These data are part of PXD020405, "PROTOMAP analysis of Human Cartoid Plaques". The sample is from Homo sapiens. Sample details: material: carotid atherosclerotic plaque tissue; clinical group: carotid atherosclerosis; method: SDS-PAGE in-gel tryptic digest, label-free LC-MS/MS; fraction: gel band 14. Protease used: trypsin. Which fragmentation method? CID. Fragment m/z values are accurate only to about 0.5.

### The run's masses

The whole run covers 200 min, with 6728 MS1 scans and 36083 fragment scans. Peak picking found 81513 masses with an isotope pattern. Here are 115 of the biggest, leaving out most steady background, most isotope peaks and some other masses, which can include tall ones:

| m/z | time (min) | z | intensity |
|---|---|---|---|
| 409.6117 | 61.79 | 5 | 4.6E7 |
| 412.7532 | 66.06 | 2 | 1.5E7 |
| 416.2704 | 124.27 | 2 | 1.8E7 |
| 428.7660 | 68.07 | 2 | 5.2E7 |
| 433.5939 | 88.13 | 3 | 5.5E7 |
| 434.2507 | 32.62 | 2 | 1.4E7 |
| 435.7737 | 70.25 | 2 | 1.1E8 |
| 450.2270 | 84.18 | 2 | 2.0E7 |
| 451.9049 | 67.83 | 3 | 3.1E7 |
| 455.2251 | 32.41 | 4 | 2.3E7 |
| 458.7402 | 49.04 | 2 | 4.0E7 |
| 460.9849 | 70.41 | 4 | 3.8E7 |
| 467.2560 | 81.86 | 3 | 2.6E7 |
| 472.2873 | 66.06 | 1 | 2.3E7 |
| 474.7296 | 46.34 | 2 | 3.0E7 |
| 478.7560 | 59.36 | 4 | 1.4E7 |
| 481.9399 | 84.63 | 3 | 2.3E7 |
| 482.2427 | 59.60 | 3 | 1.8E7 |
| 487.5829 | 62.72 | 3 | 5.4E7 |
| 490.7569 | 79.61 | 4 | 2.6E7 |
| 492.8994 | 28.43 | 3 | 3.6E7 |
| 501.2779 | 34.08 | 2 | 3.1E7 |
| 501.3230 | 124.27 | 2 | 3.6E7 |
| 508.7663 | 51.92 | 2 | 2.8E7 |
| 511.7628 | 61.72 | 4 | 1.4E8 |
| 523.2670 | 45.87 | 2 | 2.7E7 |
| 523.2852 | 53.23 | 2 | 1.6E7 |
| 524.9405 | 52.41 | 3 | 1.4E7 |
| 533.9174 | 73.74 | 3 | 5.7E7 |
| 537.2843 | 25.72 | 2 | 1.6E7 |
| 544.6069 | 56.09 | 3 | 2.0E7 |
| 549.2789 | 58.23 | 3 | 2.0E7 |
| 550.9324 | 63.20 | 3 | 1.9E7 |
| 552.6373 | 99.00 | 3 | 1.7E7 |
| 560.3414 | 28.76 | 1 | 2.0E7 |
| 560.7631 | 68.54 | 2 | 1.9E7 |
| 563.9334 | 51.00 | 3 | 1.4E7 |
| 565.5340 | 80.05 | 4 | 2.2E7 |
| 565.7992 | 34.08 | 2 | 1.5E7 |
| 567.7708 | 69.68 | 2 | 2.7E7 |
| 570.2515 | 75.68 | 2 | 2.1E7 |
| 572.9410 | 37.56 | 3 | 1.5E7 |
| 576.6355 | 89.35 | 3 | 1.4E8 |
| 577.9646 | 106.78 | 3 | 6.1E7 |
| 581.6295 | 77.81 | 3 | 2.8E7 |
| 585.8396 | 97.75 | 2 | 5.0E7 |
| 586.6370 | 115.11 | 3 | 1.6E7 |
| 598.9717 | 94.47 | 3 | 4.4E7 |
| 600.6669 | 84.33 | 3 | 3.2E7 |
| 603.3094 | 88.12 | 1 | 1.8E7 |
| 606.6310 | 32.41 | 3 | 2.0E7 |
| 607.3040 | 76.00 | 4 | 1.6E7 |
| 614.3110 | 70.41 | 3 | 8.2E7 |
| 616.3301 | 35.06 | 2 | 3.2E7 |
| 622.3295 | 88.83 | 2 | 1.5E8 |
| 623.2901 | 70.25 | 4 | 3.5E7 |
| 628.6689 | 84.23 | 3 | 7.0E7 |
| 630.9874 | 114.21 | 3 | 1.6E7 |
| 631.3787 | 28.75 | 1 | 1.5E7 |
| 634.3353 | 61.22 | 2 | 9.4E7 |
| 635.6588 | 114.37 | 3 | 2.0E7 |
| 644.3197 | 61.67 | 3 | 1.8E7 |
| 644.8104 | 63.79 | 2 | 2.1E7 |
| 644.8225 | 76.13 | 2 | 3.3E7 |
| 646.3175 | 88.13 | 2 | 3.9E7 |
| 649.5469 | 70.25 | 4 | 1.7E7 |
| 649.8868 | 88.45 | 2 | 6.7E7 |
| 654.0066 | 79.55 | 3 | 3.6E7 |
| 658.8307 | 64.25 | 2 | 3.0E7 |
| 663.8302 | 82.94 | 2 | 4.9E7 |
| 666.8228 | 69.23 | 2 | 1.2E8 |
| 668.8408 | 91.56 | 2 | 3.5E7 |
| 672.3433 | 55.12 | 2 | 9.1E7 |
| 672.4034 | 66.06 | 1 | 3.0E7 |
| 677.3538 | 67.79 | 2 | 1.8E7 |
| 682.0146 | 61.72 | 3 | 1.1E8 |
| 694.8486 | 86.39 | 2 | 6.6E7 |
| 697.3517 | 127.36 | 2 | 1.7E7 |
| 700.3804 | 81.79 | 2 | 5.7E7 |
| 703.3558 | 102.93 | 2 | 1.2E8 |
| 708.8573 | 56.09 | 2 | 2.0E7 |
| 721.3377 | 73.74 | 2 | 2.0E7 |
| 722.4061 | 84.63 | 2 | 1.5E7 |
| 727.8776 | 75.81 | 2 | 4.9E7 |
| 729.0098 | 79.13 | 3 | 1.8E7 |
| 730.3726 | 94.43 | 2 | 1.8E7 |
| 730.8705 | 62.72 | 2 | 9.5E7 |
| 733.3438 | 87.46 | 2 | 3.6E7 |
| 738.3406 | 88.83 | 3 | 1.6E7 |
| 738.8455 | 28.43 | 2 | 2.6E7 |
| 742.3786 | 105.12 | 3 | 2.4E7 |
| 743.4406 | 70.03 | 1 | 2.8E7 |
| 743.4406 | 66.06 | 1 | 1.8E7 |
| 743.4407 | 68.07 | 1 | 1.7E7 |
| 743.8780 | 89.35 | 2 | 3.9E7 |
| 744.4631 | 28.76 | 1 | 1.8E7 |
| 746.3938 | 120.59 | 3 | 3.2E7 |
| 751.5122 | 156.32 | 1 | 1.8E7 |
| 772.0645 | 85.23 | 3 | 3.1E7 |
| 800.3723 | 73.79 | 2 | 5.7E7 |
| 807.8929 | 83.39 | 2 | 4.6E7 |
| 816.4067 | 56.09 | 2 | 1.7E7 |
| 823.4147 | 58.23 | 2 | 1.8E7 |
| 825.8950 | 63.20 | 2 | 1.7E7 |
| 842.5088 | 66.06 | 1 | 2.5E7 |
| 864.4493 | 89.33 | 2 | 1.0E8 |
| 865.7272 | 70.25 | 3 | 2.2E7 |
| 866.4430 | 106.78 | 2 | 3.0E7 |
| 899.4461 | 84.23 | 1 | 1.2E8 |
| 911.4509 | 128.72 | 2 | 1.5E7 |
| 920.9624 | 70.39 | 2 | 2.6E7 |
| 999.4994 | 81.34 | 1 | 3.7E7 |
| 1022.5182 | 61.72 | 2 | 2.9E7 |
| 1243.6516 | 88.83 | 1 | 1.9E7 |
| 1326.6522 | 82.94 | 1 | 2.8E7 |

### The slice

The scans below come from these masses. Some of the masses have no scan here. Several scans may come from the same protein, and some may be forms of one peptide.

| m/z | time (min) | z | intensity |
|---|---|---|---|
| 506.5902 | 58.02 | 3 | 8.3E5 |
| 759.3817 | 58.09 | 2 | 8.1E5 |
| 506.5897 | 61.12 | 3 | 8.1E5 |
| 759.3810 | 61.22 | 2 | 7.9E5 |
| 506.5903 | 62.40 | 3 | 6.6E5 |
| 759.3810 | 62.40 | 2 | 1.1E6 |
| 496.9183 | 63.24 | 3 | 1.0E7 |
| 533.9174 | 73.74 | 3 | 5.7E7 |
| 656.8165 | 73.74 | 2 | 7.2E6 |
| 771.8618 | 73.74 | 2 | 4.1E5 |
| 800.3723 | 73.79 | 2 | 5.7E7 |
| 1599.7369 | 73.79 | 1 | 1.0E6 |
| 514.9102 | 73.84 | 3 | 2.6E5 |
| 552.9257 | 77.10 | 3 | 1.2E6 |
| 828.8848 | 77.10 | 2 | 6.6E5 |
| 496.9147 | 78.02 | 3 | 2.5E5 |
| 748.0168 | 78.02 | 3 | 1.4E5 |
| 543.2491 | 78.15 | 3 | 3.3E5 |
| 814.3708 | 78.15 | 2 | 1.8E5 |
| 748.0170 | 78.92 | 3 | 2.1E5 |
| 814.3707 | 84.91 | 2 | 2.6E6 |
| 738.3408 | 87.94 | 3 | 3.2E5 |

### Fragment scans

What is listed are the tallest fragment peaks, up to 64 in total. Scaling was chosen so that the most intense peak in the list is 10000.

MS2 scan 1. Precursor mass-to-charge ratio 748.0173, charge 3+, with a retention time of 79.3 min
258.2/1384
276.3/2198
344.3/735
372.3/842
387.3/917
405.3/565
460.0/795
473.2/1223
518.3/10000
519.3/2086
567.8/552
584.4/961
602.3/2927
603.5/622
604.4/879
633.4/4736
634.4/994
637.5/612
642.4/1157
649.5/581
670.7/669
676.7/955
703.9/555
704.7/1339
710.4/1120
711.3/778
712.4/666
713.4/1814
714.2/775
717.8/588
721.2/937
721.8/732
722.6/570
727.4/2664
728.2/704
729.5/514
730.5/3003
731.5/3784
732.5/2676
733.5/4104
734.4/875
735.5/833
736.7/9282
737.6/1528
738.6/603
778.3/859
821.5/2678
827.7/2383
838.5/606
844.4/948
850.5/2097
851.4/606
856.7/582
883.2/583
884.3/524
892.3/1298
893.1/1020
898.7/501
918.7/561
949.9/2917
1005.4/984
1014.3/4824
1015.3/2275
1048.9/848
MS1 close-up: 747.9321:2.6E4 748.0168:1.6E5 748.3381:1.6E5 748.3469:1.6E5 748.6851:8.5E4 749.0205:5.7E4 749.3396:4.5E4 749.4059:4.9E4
Fragment assignments:
276.3,y2 +EK
604.4,y5 +EAQ
918.7,y8 +SVK
567.8,y10++ +SE
649.5,y11++ +Y
713.4,y12++ +K
778.3,y13++ +E
827.7,y14++ +V
892.3,y15++ +E
949.9,y16++ +D
633.4,y16+++
1014.3,y17++ +E
676.7,y17+++
710.4,y18+++ +T
473.2,b8++
1048.9,b18++
258.2,y2-H2O
ID: [Carbamidomethyl]-GTEDEVEKYSESVKEAQEK
ID confidence: 30%
Other possibilities: GTE[Carbamidomethyl]DEVEKYSESVKEAQEK, 25%; GTED[Carbamidomethyl]EVEKYSESVKEAQEK, 5%; anything else, 40%
The fragments leave the site open.

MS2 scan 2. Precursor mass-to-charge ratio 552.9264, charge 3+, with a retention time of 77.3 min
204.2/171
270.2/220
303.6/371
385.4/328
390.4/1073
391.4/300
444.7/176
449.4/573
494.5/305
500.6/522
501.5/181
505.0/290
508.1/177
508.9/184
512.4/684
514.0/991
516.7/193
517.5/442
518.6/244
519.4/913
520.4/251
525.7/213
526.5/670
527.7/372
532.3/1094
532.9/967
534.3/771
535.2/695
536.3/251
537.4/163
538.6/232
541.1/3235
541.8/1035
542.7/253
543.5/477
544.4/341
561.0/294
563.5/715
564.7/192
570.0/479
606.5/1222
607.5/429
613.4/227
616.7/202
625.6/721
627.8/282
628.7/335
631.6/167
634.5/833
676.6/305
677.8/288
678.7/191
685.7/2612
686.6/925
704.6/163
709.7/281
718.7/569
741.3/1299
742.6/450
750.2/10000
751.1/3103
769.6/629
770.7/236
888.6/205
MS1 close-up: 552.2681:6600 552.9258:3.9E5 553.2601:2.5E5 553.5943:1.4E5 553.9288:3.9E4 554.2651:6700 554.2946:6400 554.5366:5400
Fragment assignments: nothing assigned
ID: no peptide assigned

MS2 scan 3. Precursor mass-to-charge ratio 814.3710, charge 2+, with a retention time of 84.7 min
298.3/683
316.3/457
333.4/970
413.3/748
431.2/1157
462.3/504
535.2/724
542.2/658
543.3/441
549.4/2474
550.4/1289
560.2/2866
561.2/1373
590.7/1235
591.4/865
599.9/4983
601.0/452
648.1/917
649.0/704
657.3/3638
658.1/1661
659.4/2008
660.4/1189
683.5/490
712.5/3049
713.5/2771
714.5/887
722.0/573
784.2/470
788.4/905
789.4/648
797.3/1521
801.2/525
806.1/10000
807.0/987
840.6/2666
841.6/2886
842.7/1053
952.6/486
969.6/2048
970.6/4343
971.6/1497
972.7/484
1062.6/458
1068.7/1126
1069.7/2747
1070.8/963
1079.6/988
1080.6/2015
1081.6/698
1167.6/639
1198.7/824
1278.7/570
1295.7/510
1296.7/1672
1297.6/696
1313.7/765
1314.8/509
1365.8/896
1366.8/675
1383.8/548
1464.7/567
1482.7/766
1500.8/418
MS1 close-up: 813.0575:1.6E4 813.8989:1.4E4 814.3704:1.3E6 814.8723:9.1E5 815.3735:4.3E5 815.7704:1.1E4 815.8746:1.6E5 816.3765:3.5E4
Fragment assignments:
333.4,y3 +SVK
462.3,y4 +E
549.4,y5 +S
712.5,y6 +Y
840.6,y7 +K
969.6,y8 +E
1068.7,y9 +V
535.2,y9++
431.2,b4
560.2,b5 +E
659.4,b6 +V
788.4,b7 +E
1079.6,b9 +KY
952.6,y8-NH3
298.3,b3-H2O
413.3,b4-H2O
542.2,b5-H2O
1062.6,b9-NH3
1278.7,b11-NH3
1365.8,b12-NH3
1464.7,b13-NH3
561.2,b5 isotope
1366.8,b12-NH3 isotope
ID: [Formyl]-GTEDEVEKYSESVK
ID confidence: 80%
Other possibilities: GT[Formyl]EDEVEKYSESVK, 5%; anything else, 15%
The fragments leave the site open.

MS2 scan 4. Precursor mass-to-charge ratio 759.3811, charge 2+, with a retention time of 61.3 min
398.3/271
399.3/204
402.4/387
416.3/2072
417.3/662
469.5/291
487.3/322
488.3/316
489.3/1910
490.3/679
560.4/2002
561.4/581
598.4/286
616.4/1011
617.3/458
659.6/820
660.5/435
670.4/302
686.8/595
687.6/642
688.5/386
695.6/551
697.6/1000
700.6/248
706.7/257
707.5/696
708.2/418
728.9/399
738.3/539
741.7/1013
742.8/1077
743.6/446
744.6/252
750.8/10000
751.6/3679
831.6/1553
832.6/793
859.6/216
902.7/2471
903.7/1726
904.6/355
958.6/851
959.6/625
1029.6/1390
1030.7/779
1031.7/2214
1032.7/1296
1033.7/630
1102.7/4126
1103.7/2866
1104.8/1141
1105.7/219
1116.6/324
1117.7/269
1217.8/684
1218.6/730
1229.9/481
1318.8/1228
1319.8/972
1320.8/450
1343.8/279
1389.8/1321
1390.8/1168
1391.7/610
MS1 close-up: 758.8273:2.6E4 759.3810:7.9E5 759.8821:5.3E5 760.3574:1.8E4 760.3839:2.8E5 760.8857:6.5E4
Fragment assignments:
402.4,y3 +LNR
489.3,y4 +S
560.4,y5 +A
659.6,y6 +V
831.6,y7 +D[Carbamidomethyl]
902.7,y8 +A
1031.7,y9 +E
1102.7,y10 +A
1217.8,y11 +D
1318.8,y12 +T
1389.8,y13 +A
695.6,y13++
416.3,b4
487.3,b5 +A
616.4,b6 +E
859.6,b8 +AD[Carbamidomethyl]
958.6,b9 +V
1029.6,b10 +A
1116.6,b11 +S
1343.8,b13 +LN
398.3,b4-H2O
469.5,b5-H2O
598.4,b6-H2O
670.4,b7-NH3
750.8,p-H2O++
417.3,b4 isotope
490.3,y4 isotope
561.4,y5 isotope
617.3,b6 isotope
660.5,y6 isotope
832.6,y7 isotope
903.7,y8 isotope
959.6,b9 isotope
1030.7,b10 isotope
1032.7,y9 isotope
1103.7,y10 isotope
1117.7,b11 isotope
1319.8,y12 isotope
1390.8,y13 isotope
ID: KATDAEAD[Carbamidomethyl]VASLNR
ID confidence: 90%

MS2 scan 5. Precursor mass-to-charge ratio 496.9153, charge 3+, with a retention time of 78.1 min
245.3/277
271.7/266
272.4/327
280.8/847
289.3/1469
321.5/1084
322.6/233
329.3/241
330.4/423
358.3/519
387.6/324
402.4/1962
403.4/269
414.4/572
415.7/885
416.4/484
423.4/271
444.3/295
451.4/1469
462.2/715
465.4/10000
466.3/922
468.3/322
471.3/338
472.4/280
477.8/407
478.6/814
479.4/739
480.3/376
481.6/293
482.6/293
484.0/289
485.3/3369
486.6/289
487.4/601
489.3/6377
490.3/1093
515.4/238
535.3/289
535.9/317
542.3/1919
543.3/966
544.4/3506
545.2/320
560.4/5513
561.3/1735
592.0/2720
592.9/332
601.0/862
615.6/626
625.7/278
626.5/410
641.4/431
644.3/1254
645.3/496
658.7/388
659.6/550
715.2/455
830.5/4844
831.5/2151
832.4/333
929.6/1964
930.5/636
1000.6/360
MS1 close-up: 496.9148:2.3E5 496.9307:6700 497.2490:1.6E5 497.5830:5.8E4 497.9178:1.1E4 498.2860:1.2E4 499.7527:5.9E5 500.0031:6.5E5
Fragment assignments:
289.3,y2 +NR
402.4,y3 +L
489.3,y4 +S
245.3,y4++
560.4,y5 +A
280.8,y5++
659.6,y6 +V
423.4,y8++ +AD
329.3,b3 +KAT[Formyl]
444.3,b4 +D
515.4,b5 +A
644.3,b6 +E
358.3,b7++ +A
830.5,b8 +D
415.7,b8++
929.6,b9 +V
465.4,b9++
1000.6,b10 +A
544.4,b11++ +S
601.0,b12++ +L
641.4,y6-H2O
626.5,b6-H2O
592.0,b12-H2O++
403.4,y3 isotope
490.3,y4 isotope
561.3,y5 isotope
831.5,b8 isotope
930.5,b9 isotope
ID: KAT[Formyl]DAEADVASLNR
ID confidence: 40%
Other possibilities: [Formyl]-KATDAEADVASLNR, 30%; anything else, 30%
The fragments leave the site open.

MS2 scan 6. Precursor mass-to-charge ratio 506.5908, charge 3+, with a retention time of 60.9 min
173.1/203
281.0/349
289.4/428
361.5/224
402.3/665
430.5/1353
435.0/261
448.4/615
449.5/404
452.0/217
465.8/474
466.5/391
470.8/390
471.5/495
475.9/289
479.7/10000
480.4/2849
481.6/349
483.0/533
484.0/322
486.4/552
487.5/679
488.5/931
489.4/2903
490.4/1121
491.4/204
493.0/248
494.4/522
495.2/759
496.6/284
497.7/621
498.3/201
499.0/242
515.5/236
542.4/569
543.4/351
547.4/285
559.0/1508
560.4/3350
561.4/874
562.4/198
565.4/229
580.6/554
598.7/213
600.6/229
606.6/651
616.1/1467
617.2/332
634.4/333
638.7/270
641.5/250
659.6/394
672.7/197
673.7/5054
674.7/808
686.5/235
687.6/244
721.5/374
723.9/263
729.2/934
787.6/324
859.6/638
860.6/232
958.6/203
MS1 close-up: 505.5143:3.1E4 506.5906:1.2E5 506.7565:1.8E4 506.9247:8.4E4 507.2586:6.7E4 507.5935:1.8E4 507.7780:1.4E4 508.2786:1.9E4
The same neutral mass as scan 4, in a different charge state and at about the same time. The peaks in common include that scan's b5, b8, b9, y3, y4, y5 and y6.
Fragment assignments:
402.3,y3 +LNR
489.4,y4 +S
560.4,y5 +A
659.6,y6 +V
452.0,y8++ +AD[Carbamidomethyl]
487.5,b5
859.6,b8 +EAD[Carbamidomethyl]
430.5,b8++
958.6,b9 +V
479.7,b9++
515.5,b10++ +A
559.0,b11++ +S
542.4,y5-H2O
490.4,y4 isotope
561.4,y5 isotope
860.6,b8 isotope
ID: KATDAEAD[Carbamidomethyl]VASLNR
ID confidence: 80%
Other possibilities: anything else, 20%

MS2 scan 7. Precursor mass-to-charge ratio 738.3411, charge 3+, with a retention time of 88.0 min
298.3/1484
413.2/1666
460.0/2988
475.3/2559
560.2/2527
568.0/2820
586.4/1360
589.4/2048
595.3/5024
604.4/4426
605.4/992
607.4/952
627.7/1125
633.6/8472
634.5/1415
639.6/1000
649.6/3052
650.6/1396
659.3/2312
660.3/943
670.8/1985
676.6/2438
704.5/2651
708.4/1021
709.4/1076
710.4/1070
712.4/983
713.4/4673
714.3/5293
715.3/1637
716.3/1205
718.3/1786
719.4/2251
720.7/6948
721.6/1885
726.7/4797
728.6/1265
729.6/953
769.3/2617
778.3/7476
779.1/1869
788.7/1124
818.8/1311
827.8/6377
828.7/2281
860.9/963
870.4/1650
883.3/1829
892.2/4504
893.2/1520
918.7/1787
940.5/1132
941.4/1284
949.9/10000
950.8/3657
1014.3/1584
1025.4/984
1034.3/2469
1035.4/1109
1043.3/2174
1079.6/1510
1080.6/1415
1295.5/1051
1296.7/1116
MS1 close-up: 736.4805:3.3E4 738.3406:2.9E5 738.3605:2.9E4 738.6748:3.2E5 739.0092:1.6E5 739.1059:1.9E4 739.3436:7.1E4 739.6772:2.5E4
Fragment assignments:
475.3,y4
604.4,y5 +E
918.7,y8 +SVK
460.0,y8++
568.0,y10++ +SE
649.6,y11++ +Y
713.4,y12++ +K
778.3,y13++ +E
827.8,y14++ +V
892.2,y15++ +E
595.3,y15+++
949.9,y16++ +D
633.6,y16+++
1014.3,y17++ +E
676.6,y17+++
560.2,b5
659.3,b6 +V
1079.6,b9 +EKY
1295.5,b11 +SE
870.4,b15++
1034.3,b18++ +AQE
586.4,y5-H2O
413.2,b4-H2O
639.6,b11-H2O++
860.9,b15-H2O++
605.4,y5 isotope
660.3,b6 isotope
ID: [Formyl]-GTEDEVEKYSESVKEAQEK
ID confidence: 60%
Other possibilities: GT[Formyl]EDEVEKYSESVKEAQEK, 20%; anything else, 20%
The fragments leave the site open.

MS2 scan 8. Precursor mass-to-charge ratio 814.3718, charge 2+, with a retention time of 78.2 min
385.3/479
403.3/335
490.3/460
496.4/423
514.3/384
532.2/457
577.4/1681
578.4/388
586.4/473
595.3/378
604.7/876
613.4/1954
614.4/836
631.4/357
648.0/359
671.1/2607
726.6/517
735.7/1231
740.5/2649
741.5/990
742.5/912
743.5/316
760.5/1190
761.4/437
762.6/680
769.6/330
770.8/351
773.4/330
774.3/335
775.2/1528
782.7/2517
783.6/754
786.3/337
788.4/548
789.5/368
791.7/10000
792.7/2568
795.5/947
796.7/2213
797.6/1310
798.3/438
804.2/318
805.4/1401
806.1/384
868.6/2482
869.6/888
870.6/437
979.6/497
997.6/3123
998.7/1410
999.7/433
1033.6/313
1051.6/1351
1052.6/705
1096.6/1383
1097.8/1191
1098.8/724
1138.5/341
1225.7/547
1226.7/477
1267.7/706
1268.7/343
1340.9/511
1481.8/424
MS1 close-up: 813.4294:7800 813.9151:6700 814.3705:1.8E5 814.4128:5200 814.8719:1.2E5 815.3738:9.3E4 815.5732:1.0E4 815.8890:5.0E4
Fragment assignments:
490.3,y4
577.4,y5 +S
740.5,y6 +Y
868.6,y7 +K
997.6,y8 +E
1096.6,y9 +V
1225.7,y10 +E
671.1,y11++ +D
735.7,y12++ +E
403.3,b4
532.2,b5 +E
631.4,b6 +V
760.5,b7 +E
1051.6,b9 +KY
1138.5,b10 +S
1267.7,b11 +E
1481.8,b13 +S[Formyl]V
979.6,y8-H2O
604.7,y10-H2O++
385.3,b4-H2O
514.3,b5-H2O
1033.6,b9-H2O
613.4,b6-H2O or y10++
805.4,p-H2O++
578.4,y5 isotope
741.5,y6 isotope
761.4,b7 isotope
869.6,y7 isotope
998.7,y8 isotope
1052.6,b9 isotope
1097.8,y9 isotope
1226.7,y10 isotope
1268.7,b11 isotope
ID: GTEDEVEKYSES[Formyl]VK
ID confidence: 85%
Other possibilities: anything else, 15%

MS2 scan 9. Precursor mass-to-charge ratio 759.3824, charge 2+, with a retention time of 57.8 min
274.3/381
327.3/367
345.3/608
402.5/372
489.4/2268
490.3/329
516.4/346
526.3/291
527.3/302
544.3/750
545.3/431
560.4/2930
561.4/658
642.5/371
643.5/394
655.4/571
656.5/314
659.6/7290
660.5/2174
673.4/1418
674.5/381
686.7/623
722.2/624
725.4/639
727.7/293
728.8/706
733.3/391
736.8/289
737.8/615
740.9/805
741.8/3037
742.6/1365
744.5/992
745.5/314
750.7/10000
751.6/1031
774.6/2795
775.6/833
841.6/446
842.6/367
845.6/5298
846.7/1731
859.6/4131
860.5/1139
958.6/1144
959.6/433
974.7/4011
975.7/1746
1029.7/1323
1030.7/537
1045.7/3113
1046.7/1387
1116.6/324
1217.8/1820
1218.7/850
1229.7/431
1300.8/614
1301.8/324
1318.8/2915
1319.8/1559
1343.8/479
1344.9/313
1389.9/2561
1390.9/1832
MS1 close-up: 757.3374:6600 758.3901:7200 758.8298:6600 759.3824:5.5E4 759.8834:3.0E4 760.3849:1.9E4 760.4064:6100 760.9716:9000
The same precursor as scan 4, but 4 min earlier. A modification may sit on another residue here, which would move the fragments between the two sites. Recurring here: scan 4's b13, y3, y4, y5, y6, y11, y12 and y13.
Fragment assignments:
402.5,y3 +LNR
489.4,y4 +S
560.4,y5 +A
659.6,y6 +V
774.6,y7 +D
845.6,y8 +A
974.7,y9 +E
1045.7,y10 +A
1217.8,y11 +D[Carbamidomethyl]
1318.8,y12 +T
1389.9,y13 +A
544.3,b5
673.4,b6 +E
744.5,b7 +A
859.6,b8 +D
958.6,b9 +V
1029.7,b10 +A
1116.6,b11 +S
1229.7,b12 +L
1343.8,b13 +N
642.5,y6-NH3
1300.8,y12-H2O
526.3,b5-H2O
527.3,b5-NH3
655.4,b6-H2O
841.6,b8-H2O
516.4,a5
750.7,p-H2O++
490.3,y4 isotope
561.4,y5 isotope
660.5,y6 isotope
674.5,b6 isotope
745.5,b7 isotope
775.6,y7 isotope
846.7,y8 isotope
860.5,b8 isotope
959.6,b9 isotope
975.7,y9 isotope
1030.7,b10 isotope
1046.7,y10 isotope
1218.7,y11 isotope
1319.8,y12 isotope
1344.9,b13 isotope
1390.9,y13 isotope
ID: KATD[Carbamidomethyl]AEADVASLNR
ID confidence: 90%

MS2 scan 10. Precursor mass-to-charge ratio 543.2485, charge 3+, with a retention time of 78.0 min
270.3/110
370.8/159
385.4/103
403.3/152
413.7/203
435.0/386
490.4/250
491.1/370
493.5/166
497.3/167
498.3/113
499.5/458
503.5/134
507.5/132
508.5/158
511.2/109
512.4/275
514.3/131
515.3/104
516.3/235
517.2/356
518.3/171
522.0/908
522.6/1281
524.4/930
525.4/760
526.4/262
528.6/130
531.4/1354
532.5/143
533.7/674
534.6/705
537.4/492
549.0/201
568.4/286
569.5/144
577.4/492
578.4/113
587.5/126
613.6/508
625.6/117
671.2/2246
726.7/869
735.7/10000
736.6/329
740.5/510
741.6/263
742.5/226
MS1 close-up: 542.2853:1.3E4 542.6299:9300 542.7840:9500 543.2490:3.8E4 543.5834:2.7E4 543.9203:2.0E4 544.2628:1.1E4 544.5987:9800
The same neutral mass as scan 8, in a different charge state and at about the same time. Recurring here: that scan's y4, y5, y6, y11++ and y12++.
Fragment assignments:
490.4,y4
577.4,y5 +S
740.5,y6 +Y
435.0,y7++ +K
499.5,y8++ +E
549.0,y9++ +V
671.2,y11++ +DE
735.7,y12++ +E
524.4,y13+++ +T
726.7,y12-H2O++
578.4,y5 isotope
ID: GTEDEVEKYSES[Formyl]VK
ID confidence: 70%
Other possibilities: GTEDEVEKYS[Formyl]ESVK, 15%; anything else, 15%
The fragments leave the site open.

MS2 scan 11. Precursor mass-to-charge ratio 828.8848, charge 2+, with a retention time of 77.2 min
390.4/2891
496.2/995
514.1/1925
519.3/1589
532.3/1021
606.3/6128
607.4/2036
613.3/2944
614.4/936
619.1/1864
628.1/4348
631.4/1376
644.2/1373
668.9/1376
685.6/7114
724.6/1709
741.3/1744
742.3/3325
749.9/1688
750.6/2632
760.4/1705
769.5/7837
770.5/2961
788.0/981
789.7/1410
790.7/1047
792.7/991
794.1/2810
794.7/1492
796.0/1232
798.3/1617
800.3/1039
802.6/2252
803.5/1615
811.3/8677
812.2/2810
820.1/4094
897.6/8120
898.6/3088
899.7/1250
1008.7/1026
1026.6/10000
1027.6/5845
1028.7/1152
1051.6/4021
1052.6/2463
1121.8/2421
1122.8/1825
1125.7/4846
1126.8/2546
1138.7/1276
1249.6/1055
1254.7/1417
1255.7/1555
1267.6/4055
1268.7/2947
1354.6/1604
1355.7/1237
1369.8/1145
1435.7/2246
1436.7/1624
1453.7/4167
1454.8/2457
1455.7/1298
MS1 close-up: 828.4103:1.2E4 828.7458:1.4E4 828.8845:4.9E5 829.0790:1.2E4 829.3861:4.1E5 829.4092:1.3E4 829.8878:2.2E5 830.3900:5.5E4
Fragment assignments: nothing assigned
ID: none found

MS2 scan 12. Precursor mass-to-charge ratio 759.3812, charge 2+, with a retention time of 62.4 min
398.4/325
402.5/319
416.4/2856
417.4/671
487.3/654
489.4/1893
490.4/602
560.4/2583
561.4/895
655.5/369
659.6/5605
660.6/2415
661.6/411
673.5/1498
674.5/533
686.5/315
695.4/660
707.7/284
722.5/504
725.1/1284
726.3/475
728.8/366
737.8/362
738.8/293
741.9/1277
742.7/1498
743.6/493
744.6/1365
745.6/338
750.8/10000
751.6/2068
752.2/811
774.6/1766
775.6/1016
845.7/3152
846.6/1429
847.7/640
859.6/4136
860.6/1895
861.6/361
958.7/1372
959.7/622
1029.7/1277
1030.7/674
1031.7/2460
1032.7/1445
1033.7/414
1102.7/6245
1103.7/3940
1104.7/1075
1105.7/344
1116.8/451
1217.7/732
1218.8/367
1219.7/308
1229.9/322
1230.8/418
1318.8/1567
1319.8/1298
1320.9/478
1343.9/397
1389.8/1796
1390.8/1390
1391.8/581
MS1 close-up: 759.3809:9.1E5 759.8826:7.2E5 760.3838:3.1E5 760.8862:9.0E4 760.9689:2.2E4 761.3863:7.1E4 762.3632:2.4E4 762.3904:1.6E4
Same precursor as scan 4. A modification may sit on another residue here, which would move the fragments between the two sites. Recurring here: that scan's y5, y6, y9, y10, y11, y12, y13 and y13++.
Fragment assignments:
402.5,y3 +LNR
489.4,y4 +S
560.4,y5 +A
659.6,y6 +V
774.6,y7 +D
845.7,y8 +A
1031.7,y9 +E[Carbamidomethyl]
1102.7,y10 +A
1217.7,y11 +D
1318.8,y12 +T
1389.8,y13 +A
695.4,y13++
416.4,b4
487.3,b5 +A
673.5,b6 +E[Carbamidomethyl]
744.6,b7 +A
859.6,b8 +D
958.7,b9 +V
1029.7,b10 +A
1116.8,b11 +S
1229.9,b12 +L
1343.9,b13 +N
398.4,b4-H2O
655.5,b6-H2O
750.8,p-H2O++
417.4,b4 isotope
490.4,y4 isotope
561.4,y5 isotope
660.6,y6 isotope
674.5,b6 isotope
745.6,b7 isotope
775.6,y7 isotope
846.6,y8 isotope
860.6,b8 isotope
959.7,b9 isotope
1030.7,b10 isotope
1032.7,y9 isotope
1103.7,y10 isotope
1218.8,y11 isotope
1319.8,y12 isotope
1390.8,y13 isotope
ID: KATDAE[Carbamidomethyl]ADVASLNR
ID confidence: 90%

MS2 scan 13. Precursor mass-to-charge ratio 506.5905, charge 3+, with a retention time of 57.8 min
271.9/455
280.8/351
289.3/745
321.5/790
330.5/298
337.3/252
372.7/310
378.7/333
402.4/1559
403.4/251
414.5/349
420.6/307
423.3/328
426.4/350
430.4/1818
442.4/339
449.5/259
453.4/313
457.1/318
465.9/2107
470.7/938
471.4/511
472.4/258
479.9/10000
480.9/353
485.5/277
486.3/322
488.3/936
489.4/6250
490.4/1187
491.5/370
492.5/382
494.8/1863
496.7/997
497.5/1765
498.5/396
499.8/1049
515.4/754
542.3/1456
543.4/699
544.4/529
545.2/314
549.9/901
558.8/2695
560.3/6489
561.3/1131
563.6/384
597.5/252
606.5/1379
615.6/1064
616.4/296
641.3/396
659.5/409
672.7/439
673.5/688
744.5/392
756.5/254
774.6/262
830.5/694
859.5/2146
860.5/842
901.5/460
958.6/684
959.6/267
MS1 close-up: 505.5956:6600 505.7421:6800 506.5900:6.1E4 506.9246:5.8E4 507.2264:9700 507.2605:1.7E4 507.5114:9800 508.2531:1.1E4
Fragment assignments:
289.3,y2 +NR
402.4,y3 +L
489.4,y4 +S
560.3,y5 +A
659.5,y6 +V
774.6,y7 +D
423.3,y8++ +A
673.5,b6
744.5,b7 +A
859.5,b8 +D
430.4,b8++
958.6,b9 +V
479.9,b9++
558.8,b11++ +AS
615.6,b12++ +L
542.3,y5-H2O
549.9,b11-H2O++
606.5,b12-H2O++
403.4,y3 isotope
490.4,y4 isotope
561.3,y5 isotope
860.5,b8 isotope
959.6,b9 isotope
ID: KATD[Carbamidomethyl]AEADVASLNR
ID confidence: 40%
Other possibilities: [Carbamidomethyl]-KATDAEADVASLNR, 15%; KATDAE[Carbamidomethyl]ADVASLNR, 10%; K[Carbamidomethyl]ATDAEADVASLNR, 5%; anything else, 30%
The fragments leave the site open.

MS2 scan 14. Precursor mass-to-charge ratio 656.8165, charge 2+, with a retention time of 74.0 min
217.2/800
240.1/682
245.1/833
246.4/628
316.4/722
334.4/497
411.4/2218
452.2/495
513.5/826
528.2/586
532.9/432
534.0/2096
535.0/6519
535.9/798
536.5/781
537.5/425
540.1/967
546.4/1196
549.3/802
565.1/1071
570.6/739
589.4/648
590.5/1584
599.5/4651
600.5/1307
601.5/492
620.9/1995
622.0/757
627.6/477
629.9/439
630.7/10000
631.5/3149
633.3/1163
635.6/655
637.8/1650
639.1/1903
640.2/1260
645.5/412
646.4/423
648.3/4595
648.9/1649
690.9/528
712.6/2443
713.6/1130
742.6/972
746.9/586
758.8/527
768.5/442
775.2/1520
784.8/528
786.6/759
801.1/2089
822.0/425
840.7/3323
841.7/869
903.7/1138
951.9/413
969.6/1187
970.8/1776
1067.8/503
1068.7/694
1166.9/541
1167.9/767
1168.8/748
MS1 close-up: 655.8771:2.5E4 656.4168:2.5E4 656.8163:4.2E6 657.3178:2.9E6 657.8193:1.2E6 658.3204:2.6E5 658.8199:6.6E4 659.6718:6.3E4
Fragment assignments:
549.3,y5
712.6,y6 +Y
840.7,y7 +K
969.6,y8 +E
1068.7,y9 +V
535.0,y9++
599.5,y10++ +E
245.1,b2 +DE
1067.8,b9
590.5,y10-H2O++
217.2,a2
648.3,p-H2O++
713.6,y6 isotope
841.7,y7 isotope
ID: DEVEKYSESVK
ID confidence: 99%

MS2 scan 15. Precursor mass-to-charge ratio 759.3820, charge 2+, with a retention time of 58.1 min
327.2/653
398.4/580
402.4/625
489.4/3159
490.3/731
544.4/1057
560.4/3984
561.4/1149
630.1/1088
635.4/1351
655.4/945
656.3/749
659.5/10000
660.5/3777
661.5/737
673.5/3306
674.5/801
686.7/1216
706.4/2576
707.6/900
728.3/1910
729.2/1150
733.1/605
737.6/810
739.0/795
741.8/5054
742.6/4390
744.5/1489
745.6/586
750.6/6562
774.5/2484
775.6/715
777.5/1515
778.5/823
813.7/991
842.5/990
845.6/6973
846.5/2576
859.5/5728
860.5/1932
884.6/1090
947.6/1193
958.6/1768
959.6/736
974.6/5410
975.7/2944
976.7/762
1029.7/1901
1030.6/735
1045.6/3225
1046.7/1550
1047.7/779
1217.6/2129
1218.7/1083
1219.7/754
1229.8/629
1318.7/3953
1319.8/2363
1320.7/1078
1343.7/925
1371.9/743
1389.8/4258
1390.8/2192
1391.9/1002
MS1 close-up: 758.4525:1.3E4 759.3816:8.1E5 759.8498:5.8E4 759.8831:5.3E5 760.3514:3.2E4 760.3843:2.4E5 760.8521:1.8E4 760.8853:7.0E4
The same precursor as scan 9 and at about the same time. Shared peaks include that scan's y6, y7, y8, y9, y10, y11, y12 and y13.
Fragment assignments:
402.4,y3 +LNR
489.4,y4 +S
560.4,y5 +A
659.5,y6 +V
774.5,y7 +D
845.6,y8 +A
974.6,y9 +E
1045.6,y10 +A
1217.6,y11 +D[Carbamidomethyl]
1318.7,y12 +T
1389.8,y13 +A
544.4,b5
673.5,b6 +E
744.5,b7 +A
859.5,b8 +D
958.6,b9 +V
1029.7,b10 +A
1229.8,b12 +SL
1343.7,b13 +N
1371.9,y13-H2O
655.4,b6-H2O
842.5,b8-NH3
750.6,p-H2O++
490.3,y4 isotope
561.4,y5 isotope
660.5,y6 isotope
674.5,b6 isotope
745.6,b7 isotope
775.6,y7 isotope
846.5,y8 isotope
860.5,b8 isotope
959.6,b9 isotope
975.7,y9 isotope
1030.6,b10 isotope
1046.7,y10 isotope
1218.7,y11 isotope
1319.8,y12 isotope
1390.8,y13 isotope
ID: KATD[Carbamidomethyl]AEADVASLNR
ID confidence: 90%

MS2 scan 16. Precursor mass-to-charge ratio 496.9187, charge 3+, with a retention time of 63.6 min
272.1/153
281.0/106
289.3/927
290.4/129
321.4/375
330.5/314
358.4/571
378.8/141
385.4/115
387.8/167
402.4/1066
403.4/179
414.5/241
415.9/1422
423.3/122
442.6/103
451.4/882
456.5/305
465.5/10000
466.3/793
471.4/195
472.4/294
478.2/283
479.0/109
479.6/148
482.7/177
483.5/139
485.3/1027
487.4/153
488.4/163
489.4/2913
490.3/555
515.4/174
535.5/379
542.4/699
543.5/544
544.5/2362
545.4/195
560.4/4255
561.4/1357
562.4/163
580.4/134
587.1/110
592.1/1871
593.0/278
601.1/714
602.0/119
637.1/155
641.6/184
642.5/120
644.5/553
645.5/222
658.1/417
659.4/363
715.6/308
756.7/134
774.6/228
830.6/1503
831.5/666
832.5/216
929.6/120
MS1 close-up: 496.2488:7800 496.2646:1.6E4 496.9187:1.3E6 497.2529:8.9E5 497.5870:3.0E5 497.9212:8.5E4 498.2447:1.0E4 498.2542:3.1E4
Compared with scan 4, the neutral mass is about 29.01 Da lighter. The peaks in common include that scan's y3, y4 and y5. Shifted by that mass: scan 4's b8 to 830.6.
Fragment assignments:
289.3,y2 +NR
402.4,y3 +L
489.4,y4 +S
560.4,y5 +A
774.6,y7 +DV
644.5,b6
358.4,b7++ +A
830.6,b8 +D
415.9,b8++
465.5,b9++ +V
544.5,b11++ +AS
601.1,b12++ +L
472.4,y4-NH3
542.4,y5-H2O
592.1,b12-H2O++
403.4,y3 isotope
490.3,y4 isotope
561.4,y5 isotope
645.5,b6 isotope
831.5,b8 isotope
ID: [Formyl]-KATDAEADVASLNR
ID confidence: 70%
Other possibilities: KAT[Formyl]DAEADVASLNR, 15%; anything else, 15%
The fragments leave the site open.

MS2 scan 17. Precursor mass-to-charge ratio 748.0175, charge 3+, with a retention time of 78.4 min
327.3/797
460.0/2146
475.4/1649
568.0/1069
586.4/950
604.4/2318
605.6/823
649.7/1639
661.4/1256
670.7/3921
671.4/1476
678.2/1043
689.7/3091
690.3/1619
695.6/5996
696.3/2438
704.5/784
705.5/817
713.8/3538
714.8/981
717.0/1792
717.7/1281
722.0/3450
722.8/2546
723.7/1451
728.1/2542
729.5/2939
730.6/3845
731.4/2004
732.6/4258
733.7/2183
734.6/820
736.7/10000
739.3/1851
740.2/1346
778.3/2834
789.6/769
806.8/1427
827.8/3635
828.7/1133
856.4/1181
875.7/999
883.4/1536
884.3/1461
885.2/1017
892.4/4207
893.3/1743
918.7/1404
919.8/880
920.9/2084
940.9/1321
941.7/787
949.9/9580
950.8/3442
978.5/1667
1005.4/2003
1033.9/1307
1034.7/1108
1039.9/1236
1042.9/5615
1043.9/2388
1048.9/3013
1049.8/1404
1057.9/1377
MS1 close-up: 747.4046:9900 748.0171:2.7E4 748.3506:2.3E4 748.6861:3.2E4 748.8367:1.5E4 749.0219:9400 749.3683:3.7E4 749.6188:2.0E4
Fragment assignments:
475.4,y4
604.4,y5 +E
732.6,y6 +K
918.7,y8 +SV
568.0,y10++ +SE
649.7,y11++ +Y
713.8,y12++ +K
778.3,y13++ +E
827.8,y14++ +V
892.4,y15++ +E
949.9,y16++ +D
1042.9,y17++ +E[Carbamidomethyl]
695.6,y17+++
1048.9,b18++
586.4,y5-H2O
704.5,y12-H2O++
327.3,b3-H2O
789.6,a7
605.6,y5 isotope
733.7,y6 isotope
919.8,y8 isotope
ID: GTE[Carbamidomethyl]DEVEKYSESVKEAQEK
ID confidence: 70%
Other possibilities: GTED[Carbamidomethyl]EVEKYSESVKEAQEK, 10%; GTEDE[Carbamidomethyl]VEKYSESVKEAQEK, 5%; anything else, 15%
The fragments leave the site open.

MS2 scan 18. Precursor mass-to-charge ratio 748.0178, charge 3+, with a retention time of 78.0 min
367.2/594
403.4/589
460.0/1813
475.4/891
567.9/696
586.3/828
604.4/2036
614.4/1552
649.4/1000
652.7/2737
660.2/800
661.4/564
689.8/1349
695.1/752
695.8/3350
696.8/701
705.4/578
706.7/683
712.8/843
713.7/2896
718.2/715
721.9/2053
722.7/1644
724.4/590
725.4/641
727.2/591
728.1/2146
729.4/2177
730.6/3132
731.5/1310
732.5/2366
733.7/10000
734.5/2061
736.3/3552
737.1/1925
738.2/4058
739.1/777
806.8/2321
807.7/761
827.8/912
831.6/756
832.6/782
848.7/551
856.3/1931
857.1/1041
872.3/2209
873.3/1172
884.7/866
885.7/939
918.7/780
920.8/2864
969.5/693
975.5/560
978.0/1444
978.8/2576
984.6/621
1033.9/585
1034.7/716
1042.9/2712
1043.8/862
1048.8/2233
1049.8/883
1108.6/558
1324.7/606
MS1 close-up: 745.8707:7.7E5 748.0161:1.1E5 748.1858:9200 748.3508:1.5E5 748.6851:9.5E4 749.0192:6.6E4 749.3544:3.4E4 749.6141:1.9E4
Fragment assignments:
475.4,y4
604.4,y5 +E
732.5,y6 +K
831.6,y7 +V
460.0,y8++ +S
567.9,y10++ +SE
649.4,y11++ +Y
713.7,y12++ +K
806.8,y13++ +E[Carbamidomethyl]
856.3,y14++ +V
920.8,y15++ +E
978.0,y16++ +D
652.7,y16+++
1042.9,y17++ +E
695.8,y17+++
729.4,y18+++ +T
1108.6,b9
1324.7,b11 +SE
884.7,b15++
1048.8,b18++ +AQE
586.3,y5-H2O
ID: GTEDEVE[Carbamidomethyl]KYSESVKEAQEK
ID confidence: 65%
Other possibilities: GTEDE[Carbamidomethyl]VEKYSESVKEAQEK, 10%; GTEDEVEK[Carbamidomethyl]YSESVKEAQEK, 5%; anything else, 20%
The fragments leave the site open.

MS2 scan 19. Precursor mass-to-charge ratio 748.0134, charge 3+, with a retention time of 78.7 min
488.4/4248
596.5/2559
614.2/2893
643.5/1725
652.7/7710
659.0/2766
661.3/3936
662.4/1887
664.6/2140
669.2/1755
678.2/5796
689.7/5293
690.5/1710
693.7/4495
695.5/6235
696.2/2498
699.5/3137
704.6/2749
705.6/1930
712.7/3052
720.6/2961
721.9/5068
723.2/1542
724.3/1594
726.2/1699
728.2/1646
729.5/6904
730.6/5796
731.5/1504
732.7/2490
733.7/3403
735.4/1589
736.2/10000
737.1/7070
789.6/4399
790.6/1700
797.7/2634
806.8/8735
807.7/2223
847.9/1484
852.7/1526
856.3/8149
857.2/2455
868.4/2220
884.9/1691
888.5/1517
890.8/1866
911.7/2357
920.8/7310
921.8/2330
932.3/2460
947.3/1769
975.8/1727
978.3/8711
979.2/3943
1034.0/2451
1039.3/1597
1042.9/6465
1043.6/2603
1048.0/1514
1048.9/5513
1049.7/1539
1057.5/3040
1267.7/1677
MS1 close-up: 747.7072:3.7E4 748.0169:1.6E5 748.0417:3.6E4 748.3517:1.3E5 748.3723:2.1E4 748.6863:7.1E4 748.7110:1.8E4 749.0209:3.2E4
Fragment assignments:
661.3,y5
789.6,y6 +K
488.4,y8++ +SV
596.5,y10++ +SE
806.8,y13++ +EKY
856.3,y14++ +V
920.8,y15++ +E
978.3,y16++ +D
652.7,y16+++
1042.9,y17++ +E
695.5,y17+++
1267.7,b11
884.9,b15++
1048.9,b18++ +AQE
699.5,b18+++
678.2,y11++ or b12++
888.5,y7 or b8
662.4,y5 isotope
790.6,y6 isotope
ID: GTEDEVEKYSESVKE[Carbamidomethyl]AQEK
ID confidence: 50%
Other possibilities: GTEDEVEKYSESVKEAQE[Carbamidomethyl]K, 35%; anything else, 15%
The fragments leave the site open.

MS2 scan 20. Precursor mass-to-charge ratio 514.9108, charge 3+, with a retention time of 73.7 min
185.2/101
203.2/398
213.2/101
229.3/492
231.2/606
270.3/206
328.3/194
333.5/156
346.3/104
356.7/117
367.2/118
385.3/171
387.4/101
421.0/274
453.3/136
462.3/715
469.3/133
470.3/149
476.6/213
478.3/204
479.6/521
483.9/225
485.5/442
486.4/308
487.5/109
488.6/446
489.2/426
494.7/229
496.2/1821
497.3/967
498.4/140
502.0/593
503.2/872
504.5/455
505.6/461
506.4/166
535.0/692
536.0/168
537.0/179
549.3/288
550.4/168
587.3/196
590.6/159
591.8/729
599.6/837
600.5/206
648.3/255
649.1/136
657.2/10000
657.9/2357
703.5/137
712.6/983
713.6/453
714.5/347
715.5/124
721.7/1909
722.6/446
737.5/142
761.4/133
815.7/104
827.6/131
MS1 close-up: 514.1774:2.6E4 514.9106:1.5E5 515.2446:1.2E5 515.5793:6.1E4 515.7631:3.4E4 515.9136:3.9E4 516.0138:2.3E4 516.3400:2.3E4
Compared with scan 14, this peptide measures about 230.09 Da heavier. The peaks in common include that scan's y5, y9++ and y10++.
Fragment assignments:
462.3,y4
549.3,y5 +S
421.0,y7++ +KY
485.5,y8++ +E
535.0,y9++ +V
599.6,y10++ +E
657.2,y11++ +D
721.7,y12++ +E
231.2,b2 +TE
229.3,y2-NH3
203.2,a2
712.6,y6 or y12-H2O++
ID: TEDEVEKYSESVK
ID confidence: 99%

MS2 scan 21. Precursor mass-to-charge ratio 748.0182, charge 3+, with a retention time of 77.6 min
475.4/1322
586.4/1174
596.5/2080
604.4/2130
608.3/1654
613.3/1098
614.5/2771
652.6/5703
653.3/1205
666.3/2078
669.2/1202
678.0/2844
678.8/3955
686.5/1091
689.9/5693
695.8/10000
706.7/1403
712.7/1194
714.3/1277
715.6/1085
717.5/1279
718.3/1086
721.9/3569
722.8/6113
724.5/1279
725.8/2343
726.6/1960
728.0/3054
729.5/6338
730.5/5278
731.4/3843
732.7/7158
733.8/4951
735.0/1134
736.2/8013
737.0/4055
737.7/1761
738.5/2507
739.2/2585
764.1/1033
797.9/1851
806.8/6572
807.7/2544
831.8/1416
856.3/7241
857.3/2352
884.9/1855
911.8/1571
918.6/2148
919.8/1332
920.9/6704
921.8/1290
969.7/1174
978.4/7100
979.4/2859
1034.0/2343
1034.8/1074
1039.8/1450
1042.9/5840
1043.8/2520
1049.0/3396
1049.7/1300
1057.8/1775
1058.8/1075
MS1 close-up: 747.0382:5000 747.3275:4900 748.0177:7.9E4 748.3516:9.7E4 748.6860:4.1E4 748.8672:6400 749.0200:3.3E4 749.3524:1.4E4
Fragment assignments:
475.4,y4
604.4,y5 +E
918.6,y8 +SVK
596.5,y10++ +SE[Carbamidomethyl]
678.0,y11++ +Y
806.8,y13++ +EK
856.3,y14++ +V
920.9,y15++ +E
978.4,y16++ +D
652.6,y16+++
1042.9,y17++ +E
919.8,y8 isotope
ID: GTEDEVEKYSE[Carbamidomethyl]SVKEAQEK
ID confidence: 60%
Other possibilities: GTEDEVE[Carbamidomethyl]KYSESVKEAQEK, 10%; anything else, 30%
The fragments leave the site open.

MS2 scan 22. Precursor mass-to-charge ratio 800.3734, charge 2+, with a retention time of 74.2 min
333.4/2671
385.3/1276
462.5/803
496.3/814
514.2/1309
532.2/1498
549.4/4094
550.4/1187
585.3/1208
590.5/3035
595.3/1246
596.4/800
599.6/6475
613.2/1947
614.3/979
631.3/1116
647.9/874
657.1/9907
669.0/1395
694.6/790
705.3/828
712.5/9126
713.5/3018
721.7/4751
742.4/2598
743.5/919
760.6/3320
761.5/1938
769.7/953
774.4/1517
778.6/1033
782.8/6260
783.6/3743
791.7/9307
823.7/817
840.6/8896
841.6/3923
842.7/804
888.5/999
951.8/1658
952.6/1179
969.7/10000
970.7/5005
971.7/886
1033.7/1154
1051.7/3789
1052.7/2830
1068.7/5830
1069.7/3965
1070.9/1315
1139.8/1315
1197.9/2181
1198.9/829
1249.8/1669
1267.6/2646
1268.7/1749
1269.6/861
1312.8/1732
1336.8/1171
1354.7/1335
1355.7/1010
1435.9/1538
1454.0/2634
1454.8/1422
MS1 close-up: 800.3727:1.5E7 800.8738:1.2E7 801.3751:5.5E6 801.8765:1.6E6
Compared with scan 8, the neutral mass is about 28.00 Da lighter. Recurring here: scan 8's b5, b6, b9 and b11. Shifted by that mass: scan 8's y4 to 462.5, y5 to 549.4, y6 to 712.5, y7 to 840.6, y8 to 969.7.
Fragment assignments:
333.4,y3 +SVK
462.5,y4 +E
549.4,y5 +S
712.5,y6 +Y
840.6,y7 +K
969.7,y8 +E
1068.7,y9 +V
1197.9,y10 +E
599.6,y10++
1312.8,y11 +D
657.1,y11++
721.7,y12++ +E
532.2,b5
631.3,b6 +V
888.5,b8 +EK
1051.7,b9 +Y
1267.6,b11 +SE
1354.7,b12 +S
694.6,y6-H2O
385.3,b4-H2O
742.4,b7-H2O
1249.8,b11-H2O
1336.8,b12-H2O
791.7,p-H2O++
550.4,y5 isotope
713.5,y6 isotope
743.5,b7-H2O isotope
841.6,y7 isotope
970.7,y8 isotope
1052.7,b9 isotope
1069.7,y9 isotope
1198.9,y10 isotope
1268.7,b11 isotope
1355.7,b12 isotope
ID: GTEDEVEKYSESVK
ID confidence: 99%

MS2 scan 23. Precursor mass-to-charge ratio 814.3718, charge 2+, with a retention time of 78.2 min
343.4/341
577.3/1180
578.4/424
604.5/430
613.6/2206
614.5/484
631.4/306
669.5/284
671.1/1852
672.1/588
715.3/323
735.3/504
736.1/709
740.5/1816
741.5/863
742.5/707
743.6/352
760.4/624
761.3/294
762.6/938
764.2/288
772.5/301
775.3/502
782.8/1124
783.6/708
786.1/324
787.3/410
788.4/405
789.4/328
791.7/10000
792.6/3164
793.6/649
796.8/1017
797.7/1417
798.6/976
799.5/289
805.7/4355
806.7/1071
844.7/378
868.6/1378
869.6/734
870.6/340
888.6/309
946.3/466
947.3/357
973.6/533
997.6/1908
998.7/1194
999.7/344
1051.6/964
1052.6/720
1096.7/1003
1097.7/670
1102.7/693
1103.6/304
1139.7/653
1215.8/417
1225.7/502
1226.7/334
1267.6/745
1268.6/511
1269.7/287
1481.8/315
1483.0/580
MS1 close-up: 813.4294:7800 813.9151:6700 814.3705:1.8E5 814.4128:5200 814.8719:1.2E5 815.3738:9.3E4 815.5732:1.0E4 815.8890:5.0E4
Same precursor as scan 8 and at about the same time. Recurring here: scan 8's b13, y5, y6, y7, y8, y9, y10 and y11++.
Fragment assignments:
577.3,y5
740.5,y6 +Y
868.6,y7 +K
997.6,y8 +E
1096.7,y9 +V
1225.7,y10 +E
613.6,y10++
671.1,y11++ +D
786.1,y13++ +TE
631.4,b6
760.4,b7 +E
888.6,b8 +K
1051.6,b9 +Y
1267.6,b11 +SE
1481.8,b13 +S[Formyl]V
343.4,y3-H2O
805.7,p-H2O++
578.4,y5 isotope
741.5,y6 isotope
761.3,b7 isotope
869.6,y7 isotope
998.7,y8 isotope
1052.6,b9 isotope
1097.7,y9 isotope
1226.7,y10 isotope
1268.6,b11 isotope
ID: GTEDEVEKYSES[Formyl]VK
ID confidence: 75%
Other possibilities: GTEDEVEKYS[Formyl]ESVK, 10%
The fragments leave the site open.

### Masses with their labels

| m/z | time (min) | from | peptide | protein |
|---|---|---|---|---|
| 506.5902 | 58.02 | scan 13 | KATD[Carbamidomethyl]AEADVASLNR (only a guess) | TPM2 (or a close relative), if the peptide is right |
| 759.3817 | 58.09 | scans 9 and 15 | KATD[Carbamidomethyl]AEADVASLNR | TPM2 (or a close relative) |
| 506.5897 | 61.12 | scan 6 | KATDAEAD[Carbamidomethyl]VASLNR (uncertain) | TPM2 (or a close relative), if the peptide is right |
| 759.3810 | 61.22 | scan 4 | KATDAEAD[Carbamidomethyl]VASLNR | TPM2 (or a close relative) |
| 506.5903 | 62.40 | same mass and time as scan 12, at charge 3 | KATDAE[Carbamidomethyl]ADVASLNR | TPM2 (or a close relative) |
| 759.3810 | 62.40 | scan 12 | KATDAE[Carbamidomethyl]ADVASLNR | TPM2 (or a close relative) |
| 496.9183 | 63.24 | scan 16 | [Formyl]-KATDAEADVASLNR (site uncertain) | TPM2 (or a close relative) |
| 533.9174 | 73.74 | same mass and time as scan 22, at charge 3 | GTEDEVEKYSESVK | TPM2 |
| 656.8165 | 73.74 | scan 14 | DEVEKYSESVK | TPM2 |
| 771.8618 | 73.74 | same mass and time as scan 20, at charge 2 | TEDEVEKYSESVK | TPM2 |
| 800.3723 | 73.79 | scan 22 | GTEDEVEKYSESVK | TPM2 |
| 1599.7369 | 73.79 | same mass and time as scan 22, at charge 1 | GTEDEVEKYSESVK | TPM2 |
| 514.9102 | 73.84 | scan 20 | TEDEVEKYSESVK | TPM2 |
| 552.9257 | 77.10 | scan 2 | unlabelled | - |
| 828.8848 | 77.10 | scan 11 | unlabelled | - |
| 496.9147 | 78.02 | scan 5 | KAT[Formyl]DAEADVASLNR (only a guess) | TPM2 (or a close relative), if the peptide is right |
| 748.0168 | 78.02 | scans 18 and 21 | GTEDEVE[Carbamidomethyl]KYSESVKEAQEK (site uncertain) | TPM2 |
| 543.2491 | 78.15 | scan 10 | GTEDEVEKYSES[Formyl]VK (site uncertain) | TPM2 |
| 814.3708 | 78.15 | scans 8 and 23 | GTEDEVEKYSES[Formyl]VK | TPM2 |
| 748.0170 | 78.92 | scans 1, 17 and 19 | GTE[Carbamidomethyl]DEVEKYSESVKEAQEK (site uncertain) | TPM2 |
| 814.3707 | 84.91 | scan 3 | [Formyl]-GTEDEVEKYSESVK (site uncertain) | TPM2 |
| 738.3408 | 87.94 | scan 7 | [Formyl]-GTEDEVEKYSESVKEAQEK (uncertain) | TPM2, if the peptide is right |

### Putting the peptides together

- Scans 3, 4, 8, 9, 10, 12, 14, 15, 16, 17, 18, 19, 20, 22 and 23: 5 peptides of Tropomyosin beta chain (TPM2, P07951). These scans cover residues 52-70 and 77-90 of its 284 residues. 1 of the peptides could also come from a close relative. Scans 1, 5, 6, 7, 13 and 21 may belong here too.